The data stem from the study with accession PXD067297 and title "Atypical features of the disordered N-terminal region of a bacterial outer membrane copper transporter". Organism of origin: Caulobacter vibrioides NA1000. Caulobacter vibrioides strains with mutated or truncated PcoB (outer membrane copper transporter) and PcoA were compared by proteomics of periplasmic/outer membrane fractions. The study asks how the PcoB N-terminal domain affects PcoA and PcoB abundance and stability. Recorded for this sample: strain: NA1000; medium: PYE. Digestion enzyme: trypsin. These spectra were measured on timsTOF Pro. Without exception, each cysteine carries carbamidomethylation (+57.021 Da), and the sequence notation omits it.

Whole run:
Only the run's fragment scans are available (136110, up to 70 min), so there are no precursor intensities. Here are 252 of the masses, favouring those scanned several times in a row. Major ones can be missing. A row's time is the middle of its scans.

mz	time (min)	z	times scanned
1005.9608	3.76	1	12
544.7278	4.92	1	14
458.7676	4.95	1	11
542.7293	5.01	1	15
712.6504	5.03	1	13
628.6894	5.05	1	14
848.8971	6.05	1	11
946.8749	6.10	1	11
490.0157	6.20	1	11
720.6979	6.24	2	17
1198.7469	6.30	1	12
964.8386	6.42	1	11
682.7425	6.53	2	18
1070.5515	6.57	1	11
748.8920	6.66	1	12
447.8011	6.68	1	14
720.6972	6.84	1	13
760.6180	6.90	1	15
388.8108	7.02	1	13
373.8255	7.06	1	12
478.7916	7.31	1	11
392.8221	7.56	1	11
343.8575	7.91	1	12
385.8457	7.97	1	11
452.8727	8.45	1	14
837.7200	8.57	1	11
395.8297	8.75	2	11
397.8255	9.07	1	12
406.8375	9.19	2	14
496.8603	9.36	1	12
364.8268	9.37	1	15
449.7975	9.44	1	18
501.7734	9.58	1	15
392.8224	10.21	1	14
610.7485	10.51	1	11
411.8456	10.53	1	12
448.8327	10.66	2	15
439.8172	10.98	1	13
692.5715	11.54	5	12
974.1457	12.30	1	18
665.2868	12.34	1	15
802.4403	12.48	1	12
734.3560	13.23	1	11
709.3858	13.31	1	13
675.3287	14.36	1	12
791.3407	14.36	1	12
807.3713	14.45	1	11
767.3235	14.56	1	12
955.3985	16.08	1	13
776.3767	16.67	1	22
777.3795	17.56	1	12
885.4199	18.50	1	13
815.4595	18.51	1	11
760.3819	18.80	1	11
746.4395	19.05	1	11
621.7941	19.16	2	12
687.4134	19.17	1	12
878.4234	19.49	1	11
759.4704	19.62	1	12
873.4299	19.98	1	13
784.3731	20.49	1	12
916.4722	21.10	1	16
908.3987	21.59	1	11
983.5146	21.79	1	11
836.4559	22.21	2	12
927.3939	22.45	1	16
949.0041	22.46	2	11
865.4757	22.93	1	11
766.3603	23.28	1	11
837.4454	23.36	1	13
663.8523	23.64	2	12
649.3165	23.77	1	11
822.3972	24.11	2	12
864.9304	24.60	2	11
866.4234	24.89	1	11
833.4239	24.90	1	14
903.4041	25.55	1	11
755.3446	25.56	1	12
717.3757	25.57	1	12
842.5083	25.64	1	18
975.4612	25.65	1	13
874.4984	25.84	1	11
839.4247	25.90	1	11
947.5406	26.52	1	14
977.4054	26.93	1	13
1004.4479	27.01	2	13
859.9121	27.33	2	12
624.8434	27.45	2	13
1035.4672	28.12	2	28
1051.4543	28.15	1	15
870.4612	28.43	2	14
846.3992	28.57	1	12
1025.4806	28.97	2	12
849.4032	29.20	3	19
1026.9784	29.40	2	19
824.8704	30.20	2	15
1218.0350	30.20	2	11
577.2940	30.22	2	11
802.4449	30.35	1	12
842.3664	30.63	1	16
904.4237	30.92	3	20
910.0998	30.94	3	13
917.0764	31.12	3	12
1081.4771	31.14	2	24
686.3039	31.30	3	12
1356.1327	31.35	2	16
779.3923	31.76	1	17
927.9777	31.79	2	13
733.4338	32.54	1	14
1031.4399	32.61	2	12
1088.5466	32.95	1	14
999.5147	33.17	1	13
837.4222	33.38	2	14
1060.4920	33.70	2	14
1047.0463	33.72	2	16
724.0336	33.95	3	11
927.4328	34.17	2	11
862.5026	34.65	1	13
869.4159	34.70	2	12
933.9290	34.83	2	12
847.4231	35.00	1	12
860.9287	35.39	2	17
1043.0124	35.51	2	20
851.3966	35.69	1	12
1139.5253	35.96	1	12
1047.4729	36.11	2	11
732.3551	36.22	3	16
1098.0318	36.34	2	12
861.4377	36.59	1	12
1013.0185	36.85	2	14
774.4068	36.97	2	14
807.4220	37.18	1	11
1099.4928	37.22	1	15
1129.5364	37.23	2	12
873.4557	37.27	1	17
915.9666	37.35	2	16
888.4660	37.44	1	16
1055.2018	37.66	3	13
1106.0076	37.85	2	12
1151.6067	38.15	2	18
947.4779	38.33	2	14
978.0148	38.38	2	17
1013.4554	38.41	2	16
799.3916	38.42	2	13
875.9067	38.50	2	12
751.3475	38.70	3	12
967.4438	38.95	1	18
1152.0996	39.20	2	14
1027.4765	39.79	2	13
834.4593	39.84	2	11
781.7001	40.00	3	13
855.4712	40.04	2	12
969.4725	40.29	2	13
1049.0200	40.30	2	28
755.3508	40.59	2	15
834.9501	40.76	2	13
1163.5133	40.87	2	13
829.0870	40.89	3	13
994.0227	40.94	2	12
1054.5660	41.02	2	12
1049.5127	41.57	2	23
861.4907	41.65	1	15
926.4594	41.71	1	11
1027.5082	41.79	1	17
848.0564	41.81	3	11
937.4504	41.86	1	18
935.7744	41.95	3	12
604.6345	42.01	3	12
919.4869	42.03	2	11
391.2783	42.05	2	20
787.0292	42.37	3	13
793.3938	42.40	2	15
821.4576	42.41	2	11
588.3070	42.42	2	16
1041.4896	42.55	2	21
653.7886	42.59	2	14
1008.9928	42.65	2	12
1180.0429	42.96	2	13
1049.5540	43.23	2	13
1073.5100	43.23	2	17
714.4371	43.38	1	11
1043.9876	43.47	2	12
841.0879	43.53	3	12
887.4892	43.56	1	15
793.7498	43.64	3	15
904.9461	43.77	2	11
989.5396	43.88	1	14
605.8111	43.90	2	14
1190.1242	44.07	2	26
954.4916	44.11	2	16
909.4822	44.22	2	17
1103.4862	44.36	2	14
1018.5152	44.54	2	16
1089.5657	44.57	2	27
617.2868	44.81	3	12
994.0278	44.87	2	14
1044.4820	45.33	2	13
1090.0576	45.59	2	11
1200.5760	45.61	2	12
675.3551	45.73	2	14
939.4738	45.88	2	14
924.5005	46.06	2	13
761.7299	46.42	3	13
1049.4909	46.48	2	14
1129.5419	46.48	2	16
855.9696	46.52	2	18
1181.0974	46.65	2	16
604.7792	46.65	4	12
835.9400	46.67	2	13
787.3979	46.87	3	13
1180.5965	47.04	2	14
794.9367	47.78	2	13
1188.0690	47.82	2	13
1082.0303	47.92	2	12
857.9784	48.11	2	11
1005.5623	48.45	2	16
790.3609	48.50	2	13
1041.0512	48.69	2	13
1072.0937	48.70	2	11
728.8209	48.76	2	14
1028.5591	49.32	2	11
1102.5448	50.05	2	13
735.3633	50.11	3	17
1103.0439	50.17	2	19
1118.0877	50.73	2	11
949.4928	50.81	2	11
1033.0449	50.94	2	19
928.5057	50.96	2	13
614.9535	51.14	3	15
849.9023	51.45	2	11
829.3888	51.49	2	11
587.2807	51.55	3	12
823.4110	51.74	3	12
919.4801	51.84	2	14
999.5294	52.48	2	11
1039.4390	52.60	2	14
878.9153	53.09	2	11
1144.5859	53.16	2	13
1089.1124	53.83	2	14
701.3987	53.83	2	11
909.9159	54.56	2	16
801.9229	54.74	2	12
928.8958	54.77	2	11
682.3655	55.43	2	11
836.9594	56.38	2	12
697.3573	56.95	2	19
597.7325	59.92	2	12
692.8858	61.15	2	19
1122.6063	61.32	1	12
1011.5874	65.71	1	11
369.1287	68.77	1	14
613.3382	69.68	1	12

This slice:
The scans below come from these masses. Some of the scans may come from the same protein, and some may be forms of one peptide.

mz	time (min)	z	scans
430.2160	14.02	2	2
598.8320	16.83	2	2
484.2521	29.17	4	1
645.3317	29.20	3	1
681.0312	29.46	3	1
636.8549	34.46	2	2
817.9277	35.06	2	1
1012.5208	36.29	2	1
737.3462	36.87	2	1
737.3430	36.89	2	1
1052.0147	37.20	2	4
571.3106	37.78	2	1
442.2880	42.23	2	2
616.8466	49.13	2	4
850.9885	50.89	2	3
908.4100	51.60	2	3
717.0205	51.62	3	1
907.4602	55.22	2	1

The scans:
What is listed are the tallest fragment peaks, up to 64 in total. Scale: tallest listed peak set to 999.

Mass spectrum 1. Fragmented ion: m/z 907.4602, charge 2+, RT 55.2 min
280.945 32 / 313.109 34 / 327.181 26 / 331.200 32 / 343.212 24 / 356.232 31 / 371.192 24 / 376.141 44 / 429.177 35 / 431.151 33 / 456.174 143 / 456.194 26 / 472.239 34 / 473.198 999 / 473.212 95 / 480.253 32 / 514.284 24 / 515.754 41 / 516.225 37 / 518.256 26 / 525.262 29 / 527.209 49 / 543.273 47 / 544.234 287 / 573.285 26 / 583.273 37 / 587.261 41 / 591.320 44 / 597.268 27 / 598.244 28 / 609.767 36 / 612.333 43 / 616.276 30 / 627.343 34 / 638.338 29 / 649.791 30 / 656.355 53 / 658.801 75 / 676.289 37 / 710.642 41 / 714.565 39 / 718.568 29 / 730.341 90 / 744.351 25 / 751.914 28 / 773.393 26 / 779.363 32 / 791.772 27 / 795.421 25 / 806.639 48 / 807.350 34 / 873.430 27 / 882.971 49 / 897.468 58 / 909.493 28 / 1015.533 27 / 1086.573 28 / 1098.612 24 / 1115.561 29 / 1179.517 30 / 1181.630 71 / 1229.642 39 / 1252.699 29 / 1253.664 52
Explained peaks: 376.14 = y4+ | 473.20 = y5+ +P | 544.23 = y6+ +A | 472.24 = b5+ | 543.27 = b6+ +A | 656.36 = b7+ +I | 1098.61 = b11+ | 456.17 = y5-NH3+ | 527.21 = y6-NH3+ | 597.27 = y7-H2O+ | 598.24 = y7-NH3+ | 525.26 = b6-H2O+ | 1181.63 = b12-H2O+ | 1252.70 = b13-H2O+ | 371.19 = LAGE internal
ID: TLAGEAITDILTAAPGNGE
How sure: 0.90
Alternative assignments: none close
From: Phosphoglucomutase (CCNA_00083, A0A0H3C2P3)

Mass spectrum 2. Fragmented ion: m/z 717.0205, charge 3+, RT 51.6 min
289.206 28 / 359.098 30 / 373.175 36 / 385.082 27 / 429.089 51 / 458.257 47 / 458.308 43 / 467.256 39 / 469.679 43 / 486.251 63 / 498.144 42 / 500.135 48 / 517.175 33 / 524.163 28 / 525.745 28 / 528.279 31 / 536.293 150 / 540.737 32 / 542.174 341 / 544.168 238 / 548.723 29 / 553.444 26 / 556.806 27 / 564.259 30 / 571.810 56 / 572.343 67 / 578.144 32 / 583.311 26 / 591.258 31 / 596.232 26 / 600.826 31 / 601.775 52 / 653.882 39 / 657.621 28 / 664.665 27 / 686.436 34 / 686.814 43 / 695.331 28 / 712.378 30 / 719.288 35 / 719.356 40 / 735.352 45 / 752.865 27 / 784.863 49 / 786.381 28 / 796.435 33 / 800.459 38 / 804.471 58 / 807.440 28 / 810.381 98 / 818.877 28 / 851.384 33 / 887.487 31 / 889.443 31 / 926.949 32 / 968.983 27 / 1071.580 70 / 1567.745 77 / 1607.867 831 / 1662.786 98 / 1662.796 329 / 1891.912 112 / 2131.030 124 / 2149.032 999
Explained peaks: 1071.58 = y9+ | 536.29 = y9++ | 752.87 = b13++ | 810.38 = b14++ +D
ID: EYRATGDRETLPDDLELR
How sure: 0.50
Alternative assignments: none close
From: S9 family peptidase (CA606_10170, A0A290MKZ8), if the peptide is right

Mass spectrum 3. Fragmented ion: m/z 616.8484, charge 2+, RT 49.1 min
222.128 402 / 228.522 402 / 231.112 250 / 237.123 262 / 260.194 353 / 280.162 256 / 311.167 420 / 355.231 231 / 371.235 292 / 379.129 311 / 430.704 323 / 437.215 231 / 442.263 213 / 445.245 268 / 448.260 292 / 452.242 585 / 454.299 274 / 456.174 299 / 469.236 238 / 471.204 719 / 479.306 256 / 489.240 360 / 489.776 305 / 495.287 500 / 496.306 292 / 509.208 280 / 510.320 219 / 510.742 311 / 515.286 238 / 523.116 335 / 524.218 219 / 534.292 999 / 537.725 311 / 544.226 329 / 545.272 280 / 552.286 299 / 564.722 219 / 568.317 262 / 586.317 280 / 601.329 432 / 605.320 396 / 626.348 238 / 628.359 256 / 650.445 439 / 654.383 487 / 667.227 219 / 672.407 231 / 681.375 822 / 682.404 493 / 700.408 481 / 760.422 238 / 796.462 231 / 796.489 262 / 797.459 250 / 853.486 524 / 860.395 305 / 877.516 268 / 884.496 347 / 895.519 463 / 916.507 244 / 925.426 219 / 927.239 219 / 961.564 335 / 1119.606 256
Explained peaks: 237.12 = y2+ +FA | 534.29 = y5+ +PVT | 605.32 = y6+ +A | 1119.61 = y12+ | 371.24 = b4+ | 515.29 = b6+ +SG | 628.36 = b7+ +L | 796.46 = b9+ +AP | 895.52 = b10+ +V | 700.41 = y7-H2O+ | 877.52 = b10-H2O+
ID: LVSASGLAPVTFA
How sure: 0.99
Alternative assignments: none close
From: ThiJ/PfpI family (CCNA_02264, A0A0H3C9E3)

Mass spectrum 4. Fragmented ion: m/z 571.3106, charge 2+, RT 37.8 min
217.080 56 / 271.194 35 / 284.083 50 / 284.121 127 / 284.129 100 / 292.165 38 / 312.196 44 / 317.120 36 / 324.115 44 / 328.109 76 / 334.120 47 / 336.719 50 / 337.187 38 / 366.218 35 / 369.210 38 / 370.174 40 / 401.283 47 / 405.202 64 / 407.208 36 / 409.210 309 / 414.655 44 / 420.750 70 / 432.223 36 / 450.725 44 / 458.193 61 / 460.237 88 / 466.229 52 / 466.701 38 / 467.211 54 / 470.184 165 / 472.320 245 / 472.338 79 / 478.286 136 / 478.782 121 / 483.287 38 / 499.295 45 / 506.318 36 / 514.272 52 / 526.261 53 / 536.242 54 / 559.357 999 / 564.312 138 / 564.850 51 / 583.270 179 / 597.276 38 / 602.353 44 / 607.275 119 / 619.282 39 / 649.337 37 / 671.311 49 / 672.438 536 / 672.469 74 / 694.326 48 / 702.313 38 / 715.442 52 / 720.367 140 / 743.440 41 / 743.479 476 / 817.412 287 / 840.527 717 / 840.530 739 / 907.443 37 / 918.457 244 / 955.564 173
Explained peaks: 401.28 = y3+ +LIR | 472.32 = y4+ +A | 559.36 = y5+ +S | 672.44 = y6+ +I | 336.72 = y6++ | 743.48 = y7+ +A | 840.53 = y8+ +P | 955.56 = y9+ +D | 478.29 = y9++ | 470.18 = b5+ | 583.27 = b6+ +I | 284.08 = b3-H2O+ | 284.12 = DPA internal | 369.21 = PAIS internal
ID: GEDPAISALIR
How sure: 0.99
Alternative assignments: none close
From: ThiJ/PfpI family (CCNA_02264, A0A0H3C9E3)

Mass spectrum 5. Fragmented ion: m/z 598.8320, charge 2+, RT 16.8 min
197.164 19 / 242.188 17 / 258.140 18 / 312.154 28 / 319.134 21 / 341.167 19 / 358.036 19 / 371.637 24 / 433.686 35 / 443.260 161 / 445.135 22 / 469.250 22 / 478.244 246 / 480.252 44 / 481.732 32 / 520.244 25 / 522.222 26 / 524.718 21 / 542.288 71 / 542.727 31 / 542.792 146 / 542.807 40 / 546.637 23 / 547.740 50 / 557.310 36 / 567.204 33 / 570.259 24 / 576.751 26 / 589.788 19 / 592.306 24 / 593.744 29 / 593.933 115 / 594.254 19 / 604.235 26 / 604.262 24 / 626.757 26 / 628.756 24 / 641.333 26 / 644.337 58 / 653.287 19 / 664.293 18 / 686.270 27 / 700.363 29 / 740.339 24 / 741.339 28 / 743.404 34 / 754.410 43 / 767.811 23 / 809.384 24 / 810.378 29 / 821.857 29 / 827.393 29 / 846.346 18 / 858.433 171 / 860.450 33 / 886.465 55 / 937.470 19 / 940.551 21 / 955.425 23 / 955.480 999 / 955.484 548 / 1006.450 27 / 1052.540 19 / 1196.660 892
Explained peaks: 443.26 = y4+ | 557.31 = y5+ +N | 644.34 = y6+ +S | 743.40 = y7+ +V | 858.43 = y8+ +D | 955.48 = y9+ +P | 478.24 = y9++ | 542.29 = y10++ +K | 242.19 = b2+ +IK | 754.41 = b7+ | 937.47 = y9-H2O+ | 1196.66 = prec+ | 312.15 = PDV internal
ID: IKPDVSNPAQK
How sure: 0.99
Alternative assignments: none close
From: Phosphoglucomutase (CCNA_00083, A0A0H3C2P3)

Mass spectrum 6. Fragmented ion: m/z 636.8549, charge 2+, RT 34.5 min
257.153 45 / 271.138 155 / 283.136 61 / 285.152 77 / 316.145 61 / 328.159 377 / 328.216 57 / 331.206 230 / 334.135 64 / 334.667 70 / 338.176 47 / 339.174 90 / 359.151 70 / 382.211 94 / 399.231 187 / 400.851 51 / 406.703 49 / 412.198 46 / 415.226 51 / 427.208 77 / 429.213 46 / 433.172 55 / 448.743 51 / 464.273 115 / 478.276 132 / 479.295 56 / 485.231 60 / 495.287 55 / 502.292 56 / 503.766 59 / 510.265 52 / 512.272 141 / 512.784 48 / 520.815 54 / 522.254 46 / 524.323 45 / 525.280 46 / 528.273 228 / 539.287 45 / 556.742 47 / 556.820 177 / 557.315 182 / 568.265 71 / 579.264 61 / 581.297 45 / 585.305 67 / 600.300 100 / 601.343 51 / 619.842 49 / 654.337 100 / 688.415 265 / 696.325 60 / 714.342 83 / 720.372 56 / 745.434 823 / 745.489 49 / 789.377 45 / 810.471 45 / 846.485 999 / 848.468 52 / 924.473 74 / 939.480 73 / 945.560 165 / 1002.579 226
Explained peaks: 331.21 = y3+ +VGR | 478.28 = y4+ +F | 688.42 = y6+ +PL | 745.43 = y7+ +G | 846.49 = y8+ +T | 945.56 = y9+ +V | 1002.58 = y10+ +G | 601.34 = y12++ +AQ | 271.14 = b3+ +AAQ | 328.16 = b4+ +G | 528.27 = b6+ +VT | 585.31 = b7+ +G | 415.23 = y8-NH3++ | 464.27 = y9-H2O++ | 556.82 = y11-H2O++ | 557.32 = y11-NH3++ | 510.27 = b6-H2O+ | 568.27 = b7-NH3+
ID: AAQGVTGPLFVGR
How sure: 0.99
Alternative assignments: none close
From: Phosphoglucomutase (CCNA_00083, A0A0H3C2P3)

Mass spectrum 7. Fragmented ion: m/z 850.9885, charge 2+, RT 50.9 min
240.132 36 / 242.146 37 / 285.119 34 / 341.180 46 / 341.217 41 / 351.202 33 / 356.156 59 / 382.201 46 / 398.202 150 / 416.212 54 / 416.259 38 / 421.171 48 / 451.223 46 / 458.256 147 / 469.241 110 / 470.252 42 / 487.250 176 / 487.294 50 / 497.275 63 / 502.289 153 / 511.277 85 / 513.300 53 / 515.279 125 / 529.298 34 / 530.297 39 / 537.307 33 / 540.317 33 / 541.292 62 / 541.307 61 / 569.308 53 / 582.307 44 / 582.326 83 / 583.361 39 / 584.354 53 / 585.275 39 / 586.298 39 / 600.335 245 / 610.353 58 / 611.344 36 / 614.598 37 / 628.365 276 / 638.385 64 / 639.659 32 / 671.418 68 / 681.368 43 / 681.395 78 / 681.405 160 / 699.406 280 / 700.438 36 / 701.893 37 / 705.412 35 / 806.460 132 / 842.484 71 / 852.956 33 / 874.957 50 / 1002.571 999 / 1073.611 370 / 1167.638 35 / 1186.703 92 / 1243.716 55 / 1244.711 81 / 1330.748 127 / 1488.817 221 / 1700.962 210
Relative to scan 3, the neutral mass is about 468.28 Da heavier. Recurring here: scan 3's b6+ and b7+. Moved by the same mass: scan 3's y2+ to 705.41 (y7+ here), y5+ to 1002.57 (y10+ here), y6+ to 1073.61 (y11+ here).
Explained peaks: 416.26 = y4+ | 487.29 = y5+ +A | 705.41 = y7+ +FA | 806.46 = y8+ +T | 1002.57 = y10+ +PV | 1073.61 = y11+ +A | 537.31 = y11++ | 1186.70 = y12+ +L | 1243.72 = y13+ +G | 1330.75 = y14+ +S | 1488.82 = y16+ +SA | 458.26 = b5+ | 515.28 = b6+ +G | 628.37 = b7+ +L | 699.41 = b8+ +A | 541.31 = y6-NH3+ | 497.28 = b6-H2O+ | 610.35 = b7-H2O+ | 681.40 = b8-H2O+ | 842.48 = prec-NH3++ | 1700.96 = prec+ | 1244.71 = y13+ iso1
ID: LVSASGLAPVTFAAAVAR
How sure: 0.99
Alternative assignments: none close
From: ThiJ/PfpI family (CCNA_02264, A0A0H3C9E3)

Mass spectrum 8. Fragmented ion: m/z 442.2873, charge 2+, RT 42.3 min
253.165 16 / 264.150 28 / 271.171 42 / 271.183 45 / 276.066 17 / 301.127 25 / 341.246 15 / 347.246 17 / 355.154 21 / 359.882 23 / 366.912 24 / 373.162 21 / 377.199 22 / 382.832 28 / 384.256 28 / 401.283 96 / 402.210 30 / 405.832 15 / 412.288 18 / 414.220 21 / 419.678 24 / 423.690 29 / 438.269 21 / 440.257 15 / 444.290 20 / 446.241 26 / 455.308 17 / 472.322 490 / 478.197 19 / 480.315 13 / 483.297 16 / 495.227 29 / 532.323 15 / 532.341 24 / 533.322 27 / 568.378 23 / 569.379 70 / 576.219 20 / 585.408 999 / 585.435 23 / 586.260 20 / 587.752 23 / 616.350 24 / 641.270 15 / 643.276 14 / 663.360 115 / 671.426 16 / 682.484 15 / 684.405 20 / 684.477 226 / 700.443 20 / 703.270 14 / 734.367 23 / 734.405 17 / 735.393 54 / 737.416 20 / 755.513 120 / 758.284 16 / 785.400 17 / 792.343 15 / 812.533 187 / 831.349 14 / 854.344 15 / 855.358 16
Explained peaks: 401.28 = y3+ +LLR | 472.32 = y4+ +A | 585.41 = y5+ +L | 684.48 = y6+ +V | 755.51 = y7+ +A | 812.53 = y8+ +G | 483.30 = b6+ | 384.26 = y3-NH3+ | 568.38 = y5-NH3+
ID: AGAVLALLR
How sure: 0.99
Alternative assignments: none close
From: ThiJ/PfpI family (CCNA_02264, A0A0H3C9E3)

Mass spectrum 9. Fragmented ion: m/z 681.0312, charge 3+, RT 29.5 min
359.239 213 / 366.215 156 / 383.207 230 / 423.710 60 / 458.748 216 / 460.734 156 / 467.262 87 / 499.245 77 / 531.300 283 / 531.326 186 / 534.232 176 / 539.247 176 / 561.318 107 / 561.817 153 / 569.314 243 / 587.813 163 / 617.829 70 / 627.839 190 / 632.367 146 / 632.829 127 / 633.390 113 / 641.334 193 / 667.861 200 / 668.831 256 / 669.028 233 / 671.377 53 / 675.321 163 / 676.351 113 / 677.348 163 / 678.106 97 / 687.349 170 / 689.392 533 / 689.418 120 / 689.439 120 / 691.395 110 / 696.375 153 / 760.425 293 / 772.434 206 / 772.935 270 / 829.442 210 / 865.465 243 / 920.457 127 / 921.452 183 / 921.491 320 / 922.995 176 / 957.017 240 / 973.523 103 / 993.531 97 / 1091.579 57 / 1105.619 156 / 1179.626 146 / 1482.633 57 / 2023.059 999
Explained peaks: 359.24 = y3+ +LAR | 531.33 = y5+ +TA | 632.37 = y6+ +T | 689.39 = y7+ +G | 760.43 = y8+ +A | 920.46 = y9+ +C | 460.73 = y9++ | 829.44 = y17++ | 921.49 = y19++ +LA | 957.02 = y20++ +A | 499.25 = b5+ | 561.32 = b12++ | 641.33 = b13++ +C | 671.38 = y7-H2O+ | 366.22 = b4-H2O+ | 539.25 = b6-NH3+ | 467.26 = b10-H2O++ | 632.83 = b13-NH3++
ID: QALADGKPVAGICAGTTALAR
How sure: 0.99
Alternative assignments: none close
From: ThiJ/PfpI family (CCNA_02264, A0A0H3C9E3)

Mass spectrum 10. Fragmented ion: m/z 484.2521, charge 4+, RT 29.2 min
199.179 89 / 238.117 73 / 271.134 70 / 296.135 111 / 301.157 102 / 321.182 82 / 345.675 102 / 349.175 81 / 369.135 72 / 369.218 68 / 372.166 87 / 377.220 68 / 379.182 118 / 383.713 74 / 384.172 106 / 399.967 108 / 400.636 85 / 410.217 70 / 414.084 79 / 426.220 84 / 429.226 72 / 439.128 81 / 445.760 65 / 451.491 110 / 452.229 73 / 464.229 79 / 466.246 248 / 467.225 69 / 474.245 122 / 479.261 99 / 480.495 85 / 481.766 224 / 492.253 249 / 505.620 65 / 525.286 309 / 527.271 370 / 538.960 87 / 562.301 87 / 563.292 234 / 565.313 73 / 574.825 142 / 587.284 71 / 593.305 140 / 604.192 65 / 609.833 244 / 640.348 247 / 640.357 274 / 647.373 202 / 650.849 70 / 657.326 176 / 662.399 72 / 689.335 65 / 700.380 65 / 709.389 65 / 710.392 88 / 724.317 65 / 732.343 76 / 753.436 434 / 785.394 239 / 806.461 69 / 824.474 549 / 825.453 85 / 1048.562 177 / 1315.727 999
Explained peaks: 426.22 = y3+ +HNR | 527.27 = y4+ +T | 640.35 = y5+ +L | 753.44 = y6+ +I | 377.22 = y6++ | 824.47 = y7+ +A | 321.18 = y8+++ +H | 1048.56 = y9+ +S | 609.83 = y11++ +AV | 1315.73 = y12+ +P | 538.96 = y15+++ +TPT | 806.46 = y7-H2O+ | 565.31 = y10-H2O++ | 700.38 = y13-NH3++ | 296.14 = SHA internal | 492.25 = PAVSH internal | 563.29 = PAVSHA internal
ID: DGFTPTPAVSHAILTHNR
How sure: 0.99
Alternative assignments: none close
From: Phosphoglucomutase (CCNA_00083, A0A0H3C2P3)

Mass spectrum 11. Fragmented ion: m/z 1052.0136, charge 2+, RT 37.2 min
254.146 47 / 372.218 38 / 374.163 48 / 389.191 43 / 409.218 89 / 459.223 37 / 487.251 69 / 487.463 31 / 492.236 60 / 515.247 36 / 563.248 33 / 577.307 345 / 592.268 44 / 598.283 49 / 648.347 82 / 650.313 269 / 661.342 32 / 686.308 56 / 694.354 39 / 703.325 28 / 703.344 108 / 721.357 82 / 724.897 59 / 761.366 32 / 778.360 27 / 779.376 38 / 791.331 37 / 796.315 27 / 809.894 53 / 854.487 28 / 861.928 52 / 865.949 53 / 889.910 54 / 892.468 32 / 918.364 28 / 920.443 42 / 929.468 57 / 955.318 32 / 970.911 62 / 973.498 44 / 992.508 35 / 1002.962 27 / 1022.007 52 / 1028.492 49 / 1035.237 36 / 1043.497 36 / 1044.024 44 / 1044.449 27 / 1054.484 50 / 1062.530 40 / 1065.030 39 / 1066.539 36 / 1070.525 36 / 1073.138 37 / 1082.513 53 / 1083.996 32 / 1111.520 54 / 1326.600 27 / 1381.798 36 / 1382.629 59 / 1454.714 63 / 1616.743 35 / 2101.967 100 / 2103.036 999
Explained peaks: 409.22 = y3+ +YAR | 577.31 = y5+ +PA | 648.35 = y6+ +A | 1111.52 = y10+ | 1616.74 = y15+ | 929.47 = y17++ +QL | 374.16 = b4+ | 487.25 = b5+ +L | 650.31 = b6+ +Y | 721.36 = b7+ +A | 778.36 = b8+ +G | 992.51 = b10+ +LT | 598.28 = y11-NH3++ | 920.44 = y17-H2O++ | 703.34 = b7-H2O+ | 1043.50 = prec-NH3++
ID: SASQLYAGLTDQYGAPAYAR
How sure: 0.99
Alternative assignments: none close
From: Phosphoglucomutase (CCNA_00083, A0A0H3C2P3)

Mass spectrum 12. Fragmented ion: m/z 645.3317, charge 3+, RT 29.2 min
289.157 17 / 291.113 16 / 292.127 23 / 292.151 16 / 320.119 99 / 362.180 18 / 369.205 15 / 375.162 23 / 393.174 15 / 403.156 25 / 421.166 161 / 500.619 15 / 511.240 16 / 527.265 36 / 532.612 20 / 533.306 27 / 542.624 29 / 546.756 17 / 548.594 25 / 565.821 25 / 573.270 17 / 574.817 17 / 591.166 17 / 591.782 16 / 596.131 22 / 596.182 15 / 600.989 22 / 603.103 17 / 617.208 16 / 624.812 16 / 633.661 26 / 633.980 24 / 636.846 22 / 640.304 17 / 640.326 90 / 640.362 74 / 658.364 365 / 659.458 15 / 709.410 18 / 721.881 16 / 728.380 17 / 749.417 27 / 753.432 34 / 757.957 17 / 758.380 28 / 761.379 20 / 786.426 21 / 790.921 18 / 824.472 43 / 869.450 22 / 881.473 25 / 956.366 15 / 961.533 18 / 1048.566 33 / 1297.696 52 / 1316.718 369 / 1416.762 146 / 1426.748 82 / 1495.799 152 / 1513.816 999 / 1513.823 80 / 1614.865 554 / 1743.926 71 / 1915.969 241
The same neutral mass as scan 10, at another charge and at about the same time. The peaks in common include that scan's y4+, y5+, y6+, y7+ and y9+.
Explained peaks: 289.16 = y2+ +NR | 527.27 = y4+ +TH | 640.36 = y5+ +L | 753.43 = y6+ +I | 824.47 = y7+ +A | 961.53 = y8+ +H | 1048.57 = y9+ +S | 658.36 = y12++ +PAV | 1416.76 = y13+ +T | 1513.82 = y14+ +P | 1614.87 = y15+ +T | 881.47 = y16++ +F | 320.12 = b3+ +DGF | 421.17 = b4+ +T | 1297.70 = y12-H2O+ | 1495.80 = y14-H2O+ | 1743.93 = y16-H2O+ | 403.16 = b4-H2O+ | 546.76 = b11-H2O++ | 292.13 = a3+ | 393.17 = a4+
ID: DGFTPTPAVSHAILTHNR
How sure: 0.99
Alternative assignments: none close
From: Phosphoglucomutase (CCNA_00083, A0A0H3C2P3)

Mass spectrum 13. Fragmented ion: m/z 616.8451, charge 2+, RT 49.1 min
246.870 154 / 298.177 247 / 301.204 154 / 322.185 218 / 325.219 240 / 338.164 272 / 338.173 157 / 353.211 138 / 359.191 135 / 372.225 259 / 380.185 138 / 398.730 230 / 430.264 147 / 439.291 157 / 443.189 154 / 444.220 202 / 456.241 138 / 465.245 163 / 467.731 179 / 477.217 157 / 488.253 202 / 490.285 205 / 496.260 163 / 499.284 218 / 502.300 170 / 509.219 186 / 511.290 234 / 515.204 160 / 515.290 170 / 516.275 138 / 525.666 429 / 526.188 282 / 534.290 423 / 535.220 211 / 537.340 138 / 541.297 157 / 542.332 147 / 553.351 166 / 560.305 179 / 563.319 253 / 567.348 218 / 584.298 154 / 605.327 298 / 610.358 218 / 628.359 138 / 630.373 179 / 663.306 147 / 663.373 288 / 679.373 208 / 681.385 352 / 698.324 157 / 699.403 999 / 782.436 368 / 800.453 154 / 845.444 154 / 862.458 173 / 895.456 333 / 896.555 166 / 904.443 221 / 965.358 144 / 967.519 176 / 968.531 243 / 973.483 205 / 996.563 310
The same precursor as scan 3 and at about the same time. Recurring here: scan 3's b6+, b7+, y5+ and y6+.
Explained peaks: 338.17 = y3+ +TFA | 534.29 = y5+ +PV | 605.33 = y6+ +A | 862.46 = y9+ +SGL | 515.29 = b6+ | 628.36 = b7+ +L | 699.40 = b8+ +A | 996.56 = b11+ +PVT | 516.28 = y5-H2O+ | 610.36 = b7-H2O+ | 681.39 = b8-H2O+ | 298.18 = PVT internal
ID: LVSASGLAPVTFA
How sure: 0.99
Alternative assignments: none close
From: ThiJ/PfpI family (CCNA_02264, A0A0H3C9E3)

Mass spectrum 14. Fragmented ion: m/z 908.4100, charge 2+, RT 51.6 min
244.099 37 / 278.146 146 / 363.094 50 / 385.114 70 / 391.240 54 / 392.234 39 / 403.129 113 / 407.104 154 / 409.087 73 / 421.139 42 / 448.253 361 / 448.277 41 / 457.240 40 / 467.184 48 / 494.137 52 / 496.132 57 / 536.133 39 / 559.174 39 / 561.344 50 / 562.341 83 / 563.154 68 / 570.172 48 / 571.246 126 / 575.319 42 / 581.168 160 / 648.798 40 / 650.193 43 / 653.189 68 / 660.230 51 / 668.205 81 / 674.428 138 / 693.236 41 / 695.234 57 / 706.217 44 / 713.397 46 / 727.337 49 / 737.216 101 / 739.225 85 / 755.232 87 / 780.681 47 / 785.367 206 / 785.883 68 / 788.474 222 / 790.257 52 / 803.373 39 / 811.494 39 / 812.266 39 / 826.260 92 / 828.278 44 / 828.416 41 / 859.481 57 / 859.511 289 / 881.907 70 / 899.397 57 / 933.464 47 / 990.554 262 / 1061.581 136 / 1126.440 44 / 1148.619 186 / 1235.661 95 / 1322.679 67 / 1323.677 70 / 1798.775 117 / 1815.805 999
Explained peaks: 391.24 = y3+ +IMK | 448.25 = y4+ +G | 561.34 = y5+ +I | 674.43 = y6+ +L | 788.47 = y7+ +N | 859.51 = y8+ +A | 990.55 = y9+ +M | 1061.58 = y10+ +A | 1148.62 = y11+ +S | 1235.66 = y12+ +S | 1322.68 = y13+ +S | 785.37 = y15++ +CS | 407.10 = b3+ +MDC | 494.14 = b4+ +S | 581.17 = b5+ +S | 668.21 = b6+ +S | 755.23 = b7+ +S | 826.26 = b8+ +A | 563.15 = b5-H2O+ | 650.19 = b6-H2O+ | 737.22 = b7-H2O+ | 899.40 = prec-H2O++ | 1815.81 = prec+ | 1323.68 = y13+ iso1
ID: MDCSSSSAMANLIGIMK
How sure: 0.99
Alternative assignments: none close
From: Phosphoglucomutase (CCNA_00083, A0A0H3C2P3)

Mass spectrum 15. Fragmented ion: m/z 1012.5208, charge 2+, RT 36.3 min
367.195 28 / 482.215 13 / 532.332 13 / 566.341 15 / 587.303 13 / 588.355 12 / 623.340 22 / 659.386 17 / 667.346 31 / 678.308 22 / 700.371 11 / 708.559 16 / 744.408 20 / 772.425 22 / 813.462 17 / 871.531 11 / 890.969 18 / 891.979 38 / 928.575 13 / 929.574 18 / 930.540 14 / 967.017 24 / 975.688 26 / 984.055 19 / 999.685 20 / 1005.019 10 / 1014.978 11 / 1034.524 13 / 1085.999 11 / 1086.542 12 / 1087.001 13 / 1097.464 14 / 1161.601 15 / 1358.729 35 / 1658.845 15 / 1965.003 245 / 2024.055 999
Explained peaks: 1161.60 = y12+ | 367.20 = b4+ | 482.22 = b5+ +D | 667.35 = b7+ +GK | 2024.06 = prec+
ID: (pyro)-QALADGKPVAGICAGTTALAR
How sure: 0.60
Alternative assignments: none close
From: ThiJ/PfpI family (CCNA_02264, A0A0H3C9E3), if the peptide is right

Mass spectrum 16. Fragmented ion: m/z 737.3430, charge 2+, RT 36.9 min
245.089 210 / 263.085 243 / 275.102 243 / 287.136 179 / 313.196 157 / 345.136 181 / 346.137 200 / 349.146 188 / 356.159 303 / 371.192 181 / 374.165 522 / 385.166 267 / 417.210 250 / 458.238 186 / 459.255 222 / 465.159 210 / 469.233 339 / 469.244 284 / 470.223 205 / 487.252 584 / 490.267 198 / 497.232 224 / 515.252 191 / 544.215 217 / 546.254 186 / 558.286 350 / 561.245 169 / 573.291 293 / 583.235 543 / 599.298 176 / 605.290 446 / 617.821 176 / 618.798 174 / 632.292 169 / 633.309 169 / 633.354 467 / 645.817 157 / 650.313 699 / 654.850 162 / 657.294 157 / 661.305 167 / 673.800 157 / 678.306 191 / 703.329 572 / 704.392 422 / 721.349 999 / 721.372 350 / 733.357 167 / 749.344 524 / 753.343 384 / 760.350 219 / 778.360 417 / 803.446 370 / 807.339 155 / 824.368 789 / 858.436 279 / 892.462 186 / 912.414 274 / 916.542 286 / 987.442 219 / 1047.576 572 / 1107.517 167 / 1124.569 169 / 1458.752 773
Compared with scan 11, this peptide measures about 629.34 Da lighter. Shared peaks include that scan's b4+, b5+, b6+, b7+ and b8+.
Explained peaks: 583.24 = y5+ | 753.34 = y7+ +GL | 824.37 = y8+ +A | 987.44 = y9+ +Y | 374.17 = b4+ | 487.25 = b5+ +L | 650.31 = b6+ +Y | 721.35 = b7+ +A | 778.36 = b8+ +G | 1107.52 = b11+ +LTD | 465.16 = y4-NH3+ | 678.31 = y6-H2O+ | 807.34 = y8-NH3+ | 356.16 = b4-H2O+ | 469.24 = b5-H2O+ | 470.22 = b5-NH3+ | 632.29 = b6-H2O+ | 703.33 = b7-H2O+ | 760.35 = b8-H2O+ | 459.26 = a5+ | 287.14 = ASQ internal
ID: SASQLYAGLTDQYG
How sure: 0.99
Alternative assignments: none close
From: Phosphoglucomutase (CCNA_00083, A0A0H3C2P3)

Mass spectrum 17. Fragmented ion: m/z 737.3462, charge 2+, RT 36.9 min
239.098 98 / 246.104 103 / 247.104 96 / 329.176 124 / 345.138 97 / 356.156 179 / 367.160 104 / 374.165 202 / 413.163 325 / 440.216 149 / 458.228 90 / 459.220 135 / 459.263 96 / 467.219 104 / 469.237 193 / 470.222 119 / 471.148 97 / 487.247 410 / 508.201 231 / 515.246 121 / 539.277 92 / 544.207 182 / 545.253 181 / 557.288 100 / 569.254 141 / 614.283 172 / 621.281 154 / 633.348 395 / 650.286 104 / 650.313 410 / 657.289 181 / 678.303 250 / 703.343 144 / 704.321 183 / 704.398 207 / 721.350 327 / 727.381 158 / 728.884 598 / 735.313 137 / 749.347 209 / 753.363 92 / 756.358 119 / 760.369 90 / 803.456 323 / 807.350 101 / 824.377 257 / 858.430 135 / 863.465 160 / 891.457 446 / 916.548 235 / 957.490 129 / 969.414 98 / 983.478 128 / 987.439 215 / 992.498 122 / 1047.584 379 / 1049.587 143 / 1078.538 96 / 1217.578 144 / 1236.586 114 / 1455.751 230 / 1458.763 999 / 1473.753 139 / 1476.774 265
Same precursor as scan 16 and at about the same time. The peaks in common include scan 16's b4+, b5+, b6+, b7+, y8+ and y9+.
Explained peaks: 367.16 = y3+ +QYG | 824.38 = y8+ | 987.44 = y9+ +Y | 246.10 = b3+ +SAS | 374.17 = b4+ +Q | 487.25 = b5+ +L | 650.31 = b6+ +Y | 721.35 = b7+ +A | 891.46 = b9+ +GL | 992.50 = b10+ +T | 678.30 = y6-H2O+ | 807.35 = y8-NH3+ | 356.16 = b4-H2O+ | 469.24 = b5-H2O+ | 470.22 = b5-NH3+ | 703.34 = b7-H2O+ | 704.32 = b7-NH3+ | 760.37 = b8-H2O+ | 1217.58 = b12-H2O+ | 863.47 = a9+ | 345.14 = TDQ internal | 508.20 = TDQY internal
ID: SASQLYAGLTDQYG
How sure: 0.99
Alternative assignments: none close
From: Phosphoglucomutase (CCNA_00083, A0A0H3C2P3)

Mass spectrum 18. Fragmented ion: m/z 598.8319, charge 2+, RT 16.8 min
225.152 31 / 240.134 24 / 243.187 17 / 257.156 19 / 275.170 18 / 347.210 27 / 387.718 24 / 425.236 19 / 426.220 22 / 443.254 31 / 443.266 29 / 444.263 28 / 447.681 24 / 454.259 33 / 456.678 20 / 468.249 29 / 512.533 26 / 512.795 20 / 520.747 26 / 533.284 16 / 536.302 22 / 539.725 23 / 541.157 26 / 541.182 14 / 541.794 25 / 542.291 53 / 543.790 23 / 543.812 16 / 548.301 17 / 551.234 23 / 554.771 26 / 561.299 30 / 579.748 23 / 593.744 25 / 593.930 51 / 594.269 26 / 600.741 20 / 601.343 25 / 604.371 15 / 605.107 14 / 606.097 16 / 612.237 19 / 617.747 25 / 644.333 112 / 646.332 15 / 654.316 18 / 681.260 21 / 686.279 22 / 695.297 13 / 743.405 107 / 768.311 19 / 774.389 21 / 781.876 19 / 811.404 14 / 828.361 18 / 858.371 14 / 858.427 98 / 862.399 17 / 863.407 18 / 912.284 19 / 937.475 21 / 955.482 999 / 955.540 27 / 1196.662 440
The same precursor as scan 5 and at about the same time. Shared peaks include that scan's y6+, y7+, y8+, y9+ and y10++.
Explained peaks: 275.17 = y2+ +QK | 644.33 = y6+ | 743.41 = y7+ +V | 858.43 = y8+ +D | 955.48 = y9+ +P | 542.29 = y10++ +K | 454.26 = b4+ | 937.48 = y9-H2O+ | 533.28 = y10-H2O++ | 536.30 = b5-NH3+ | 1196.66 = prec+
ID: IKPDVSNPAQK
How sure: 0.99
Alternative assignments: none close
From: Phosphoglucomutase (CCNA_00083, A0A0H3C2P3)

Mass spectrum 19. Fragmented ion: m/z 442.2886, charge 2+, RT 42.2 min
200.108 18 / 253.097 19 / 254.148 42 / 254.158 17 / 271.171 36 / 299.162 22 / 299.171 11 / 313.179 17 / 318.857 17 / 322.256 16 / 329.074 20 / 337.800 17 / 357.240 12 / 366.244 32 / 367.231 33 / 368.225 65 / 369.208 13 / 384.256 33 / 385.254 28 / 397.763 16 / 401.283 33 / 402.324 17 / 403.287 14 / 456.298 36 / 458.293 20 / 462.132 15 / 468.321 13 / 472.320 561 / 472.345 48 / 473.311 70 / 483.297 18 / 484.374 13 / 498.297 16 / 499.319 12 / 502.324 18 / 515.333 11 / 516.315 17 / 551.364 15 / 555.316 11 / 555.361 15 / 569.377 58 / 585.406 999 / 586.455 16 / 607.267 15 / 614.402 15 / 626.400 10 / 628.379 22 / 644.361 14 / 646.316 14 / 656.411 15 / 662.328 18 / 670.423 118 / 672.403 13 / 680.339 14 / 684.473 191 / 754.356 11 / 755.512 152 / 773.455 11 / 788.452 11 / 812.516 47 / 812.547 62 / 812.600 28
The same precursor as scan 8 and at about the same time. Shared peaks include that scan's b6+, y3+, y4+, y5+, y6+, y7+ and y8+.
Explained peaks: 401.28 = y3+ +LLR | 472.32 = y4+ +A | 585.41 = y5+ +L | 684.47 = y6+ +V | 755.51 = y7+ +A | 812.55 = y8+ +G | 299.17 = b4+ | 483.30 = b6+ +LA | 384.26 = y3-NH3+
ID: AGAVLALLR
How sure: 0.99
Alternative assignments: none close
From: ThiJ/PfpI family (CCNA_02264, A0A0H3C9E3)

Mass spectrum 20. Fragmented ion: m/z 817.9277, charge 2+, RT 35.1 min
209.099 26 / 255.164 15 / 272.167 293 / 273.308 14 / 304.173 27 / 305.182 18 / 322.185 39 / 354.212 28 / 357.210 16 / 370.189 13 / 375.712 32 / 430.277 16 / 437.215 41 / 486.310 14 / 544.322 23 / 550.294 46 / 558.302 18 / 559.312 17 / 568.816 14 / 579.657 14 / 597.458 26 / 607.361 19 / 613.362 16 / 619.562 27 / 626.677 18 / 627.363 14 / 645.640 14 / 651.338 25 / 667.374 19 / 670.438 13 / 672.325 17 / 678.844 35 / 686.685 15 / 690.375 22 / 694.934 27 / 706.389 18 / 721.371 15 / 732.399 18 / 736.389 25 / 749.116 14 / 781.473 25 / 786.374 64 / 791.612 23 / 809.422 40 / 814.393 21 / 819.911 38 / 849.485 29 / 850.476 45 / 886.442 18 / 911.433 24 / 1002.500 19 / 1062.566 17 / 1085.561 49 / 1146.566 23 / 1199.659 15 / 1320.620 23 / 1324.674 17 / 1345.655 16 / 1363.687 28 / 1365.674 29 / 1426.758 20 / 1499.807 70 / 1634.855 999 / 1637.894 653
Explained peaks: 272.17 = y2+ +PR | 672.33 = y6+ | 786.37 = y7+ +N | 1085.56 = y10+ +TVV | 1426.76 = y13+ +LDL | 209.10 = b2+ +HA | 322.19 = b3+ +L | 437.22 = b4+ +D | 550.29 = b5+ +L | 651.34 = b6+ +T | 375.71 = b7++ +V | 849.49 = b8+ +V | 1363.69 = b13+ | 304.17 = b3-H2O+ | 732.40 = b7-H2O+ | 1345.66 = b13-H2O+ | 809.42 = prec-NH3++ | 1634.86 = prec+
ID: HALDLTVVNDAVDPR
How sure: 0.99
Alternative assignments: none close
From: Phosphoglucomutase (CCNA_00083, A0A0H3C2P3)

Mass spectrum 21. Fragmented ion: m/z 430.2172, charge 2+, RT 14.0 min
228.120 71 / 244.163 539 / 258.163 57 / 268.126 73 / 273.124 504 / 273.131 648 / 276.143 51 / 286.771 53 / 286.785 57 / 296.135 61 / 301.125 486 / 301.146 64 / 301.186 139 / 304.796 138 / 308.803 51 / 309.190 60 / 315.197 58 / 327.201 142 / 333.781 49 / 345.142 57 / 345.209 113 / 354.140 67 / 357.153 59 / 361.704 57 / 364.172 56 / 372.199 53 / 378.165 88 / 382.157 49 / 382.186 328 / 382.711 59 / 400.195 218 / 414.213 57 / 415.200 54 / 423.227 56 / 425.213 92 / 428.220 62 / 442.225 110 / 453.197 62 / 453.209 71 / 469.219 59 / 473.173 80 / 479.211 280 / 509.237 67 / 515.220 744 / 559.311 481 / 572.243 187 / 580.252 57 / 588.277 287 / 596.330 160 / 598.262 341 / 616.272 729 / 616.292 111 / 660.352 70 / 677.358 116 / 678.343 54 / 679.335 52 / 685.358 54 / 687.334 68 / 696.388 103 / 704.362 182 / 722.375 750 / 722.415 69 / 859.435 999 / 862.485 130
Explained peaks: 244.16 = y2+ +PK | 345.21 = y3+ +T | 559.31 = y5+ +VD | 722.38 = y6+ +Y | 301.13 = b2+ +HY | 400.20 = b3+ +V | 515.22 = b4+ +D | 616.27 = b5+ +T | 327.20 = y3-H2O+ | 442.23 = y4-H2O+ | 704.36 = y6-H2O+ | 382.19 = b3-H2O+ | 598.26 = b5-H2O+ | 273.13 = a2+ | 372.20 = a3+ | 588.28 = a5+ | 378.17 = YVD internal | 479.21 = YVDT internal
ID: HYVDTPK
How sure: 0.95
Alternative assignments: none close
From: ThiJ/PfpI family (CCNA_02264, A0A0H3C9E3)

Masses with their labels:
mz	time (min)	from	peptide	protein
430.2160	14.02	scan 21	HYVDTPK	ThiJ/PfpI family (A0A0H3C9E3)
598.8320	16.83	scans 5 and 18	IKPDVSNPAQK	Phosphoglucomutase (A0A0H3C2P3)
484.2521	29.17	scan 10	DGFTPTPAVSHAILTHNR	Phosphoglucomutase (A0A0H3C2P3)
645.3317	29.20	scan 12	DGFTPTPAVSHAILTHNR	Phosphoglucomutase (A0A0H3C2P3)
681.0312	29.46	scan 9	QALADGKPVAGICAGTTALAR	ThiJ/PfpI family (A0A0H3C9E3)
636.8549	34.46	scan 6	AAQGVTGPLFVGR	Phosphoglucomutase (A0A0H3C2P3)
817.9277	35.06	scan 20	HALDLTVVNDAVDPR	Phosphoglucomutase (A0A0H3C2P3)
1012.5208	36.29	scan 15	(pyro)-QALADGKPVAGICAGTTALAR (uncertain)	ThiJ/PfpI family (A0A0H3C9E3), if the peptide is right
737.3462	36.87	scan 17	SASQLYAGLTDQYG	Phosphoglucomutase (A0A0H3C2P3)
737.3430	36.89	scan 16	SASQLYAGLTDQYG	Phosphoglucomutase (A0A0H3C2P3)
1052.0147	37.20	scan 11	SASQLYAGLTDQYGAPAYAR	Phosphoglucomutase (A0A0H3C2P3)
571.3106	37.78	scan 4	GEDPAISALIR	ThiJ/PfpI family (A0A0H3C9E3)
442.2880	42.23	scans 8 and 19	AGAVLALLR	ThiJ/PfpI family (A0A0H3C9E3)
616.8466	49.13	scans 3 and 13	LVSASGLAPVTFA	ThiJ/PfpI family (A0A0H3C9E3)
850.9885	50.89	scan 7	LVSASGLAPVTFAAAVAR	ThiJ/PfpI family (A0A0H3C9E3)
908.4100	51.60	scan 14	MDCSSSSAMANLIGIMK	Phosphoglucomutase (A0A0H3C2P3)
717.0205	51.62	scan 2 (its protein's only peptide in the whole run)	EYRATGDRETLPDDLELR (only a guess)	S9 family peptidase (A0A290MKZ8), if the peptide is right (rests on one peptide)
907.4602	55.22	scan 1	TLAGEAITDILTAAPGNGE	Phosphoglucomutase (A0A0H3C2P3)

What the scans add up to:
- Scans 1, 5, 6, 10, 11, 12, 14, 16, 17, 18 and 20: 8 peptides of Phosphoglucomutase (CCNA_00083, A0A0H3C2P3). These scans cover residues 28-38, 72-84, 114-131, 248-262, 276-292, 429-448 and 473-491 of its 546 residues.
- Scans 3, 4, 7, 8, 9, 13, 19 and 21: 6 peptides of ThiJ/PfpI family (CCNA_02264, A0A0H3C9E3). These scans cover residues 17-25, 78-109, 138-144 and 151-168 of its 191 residues. Scan 15 may belong here too.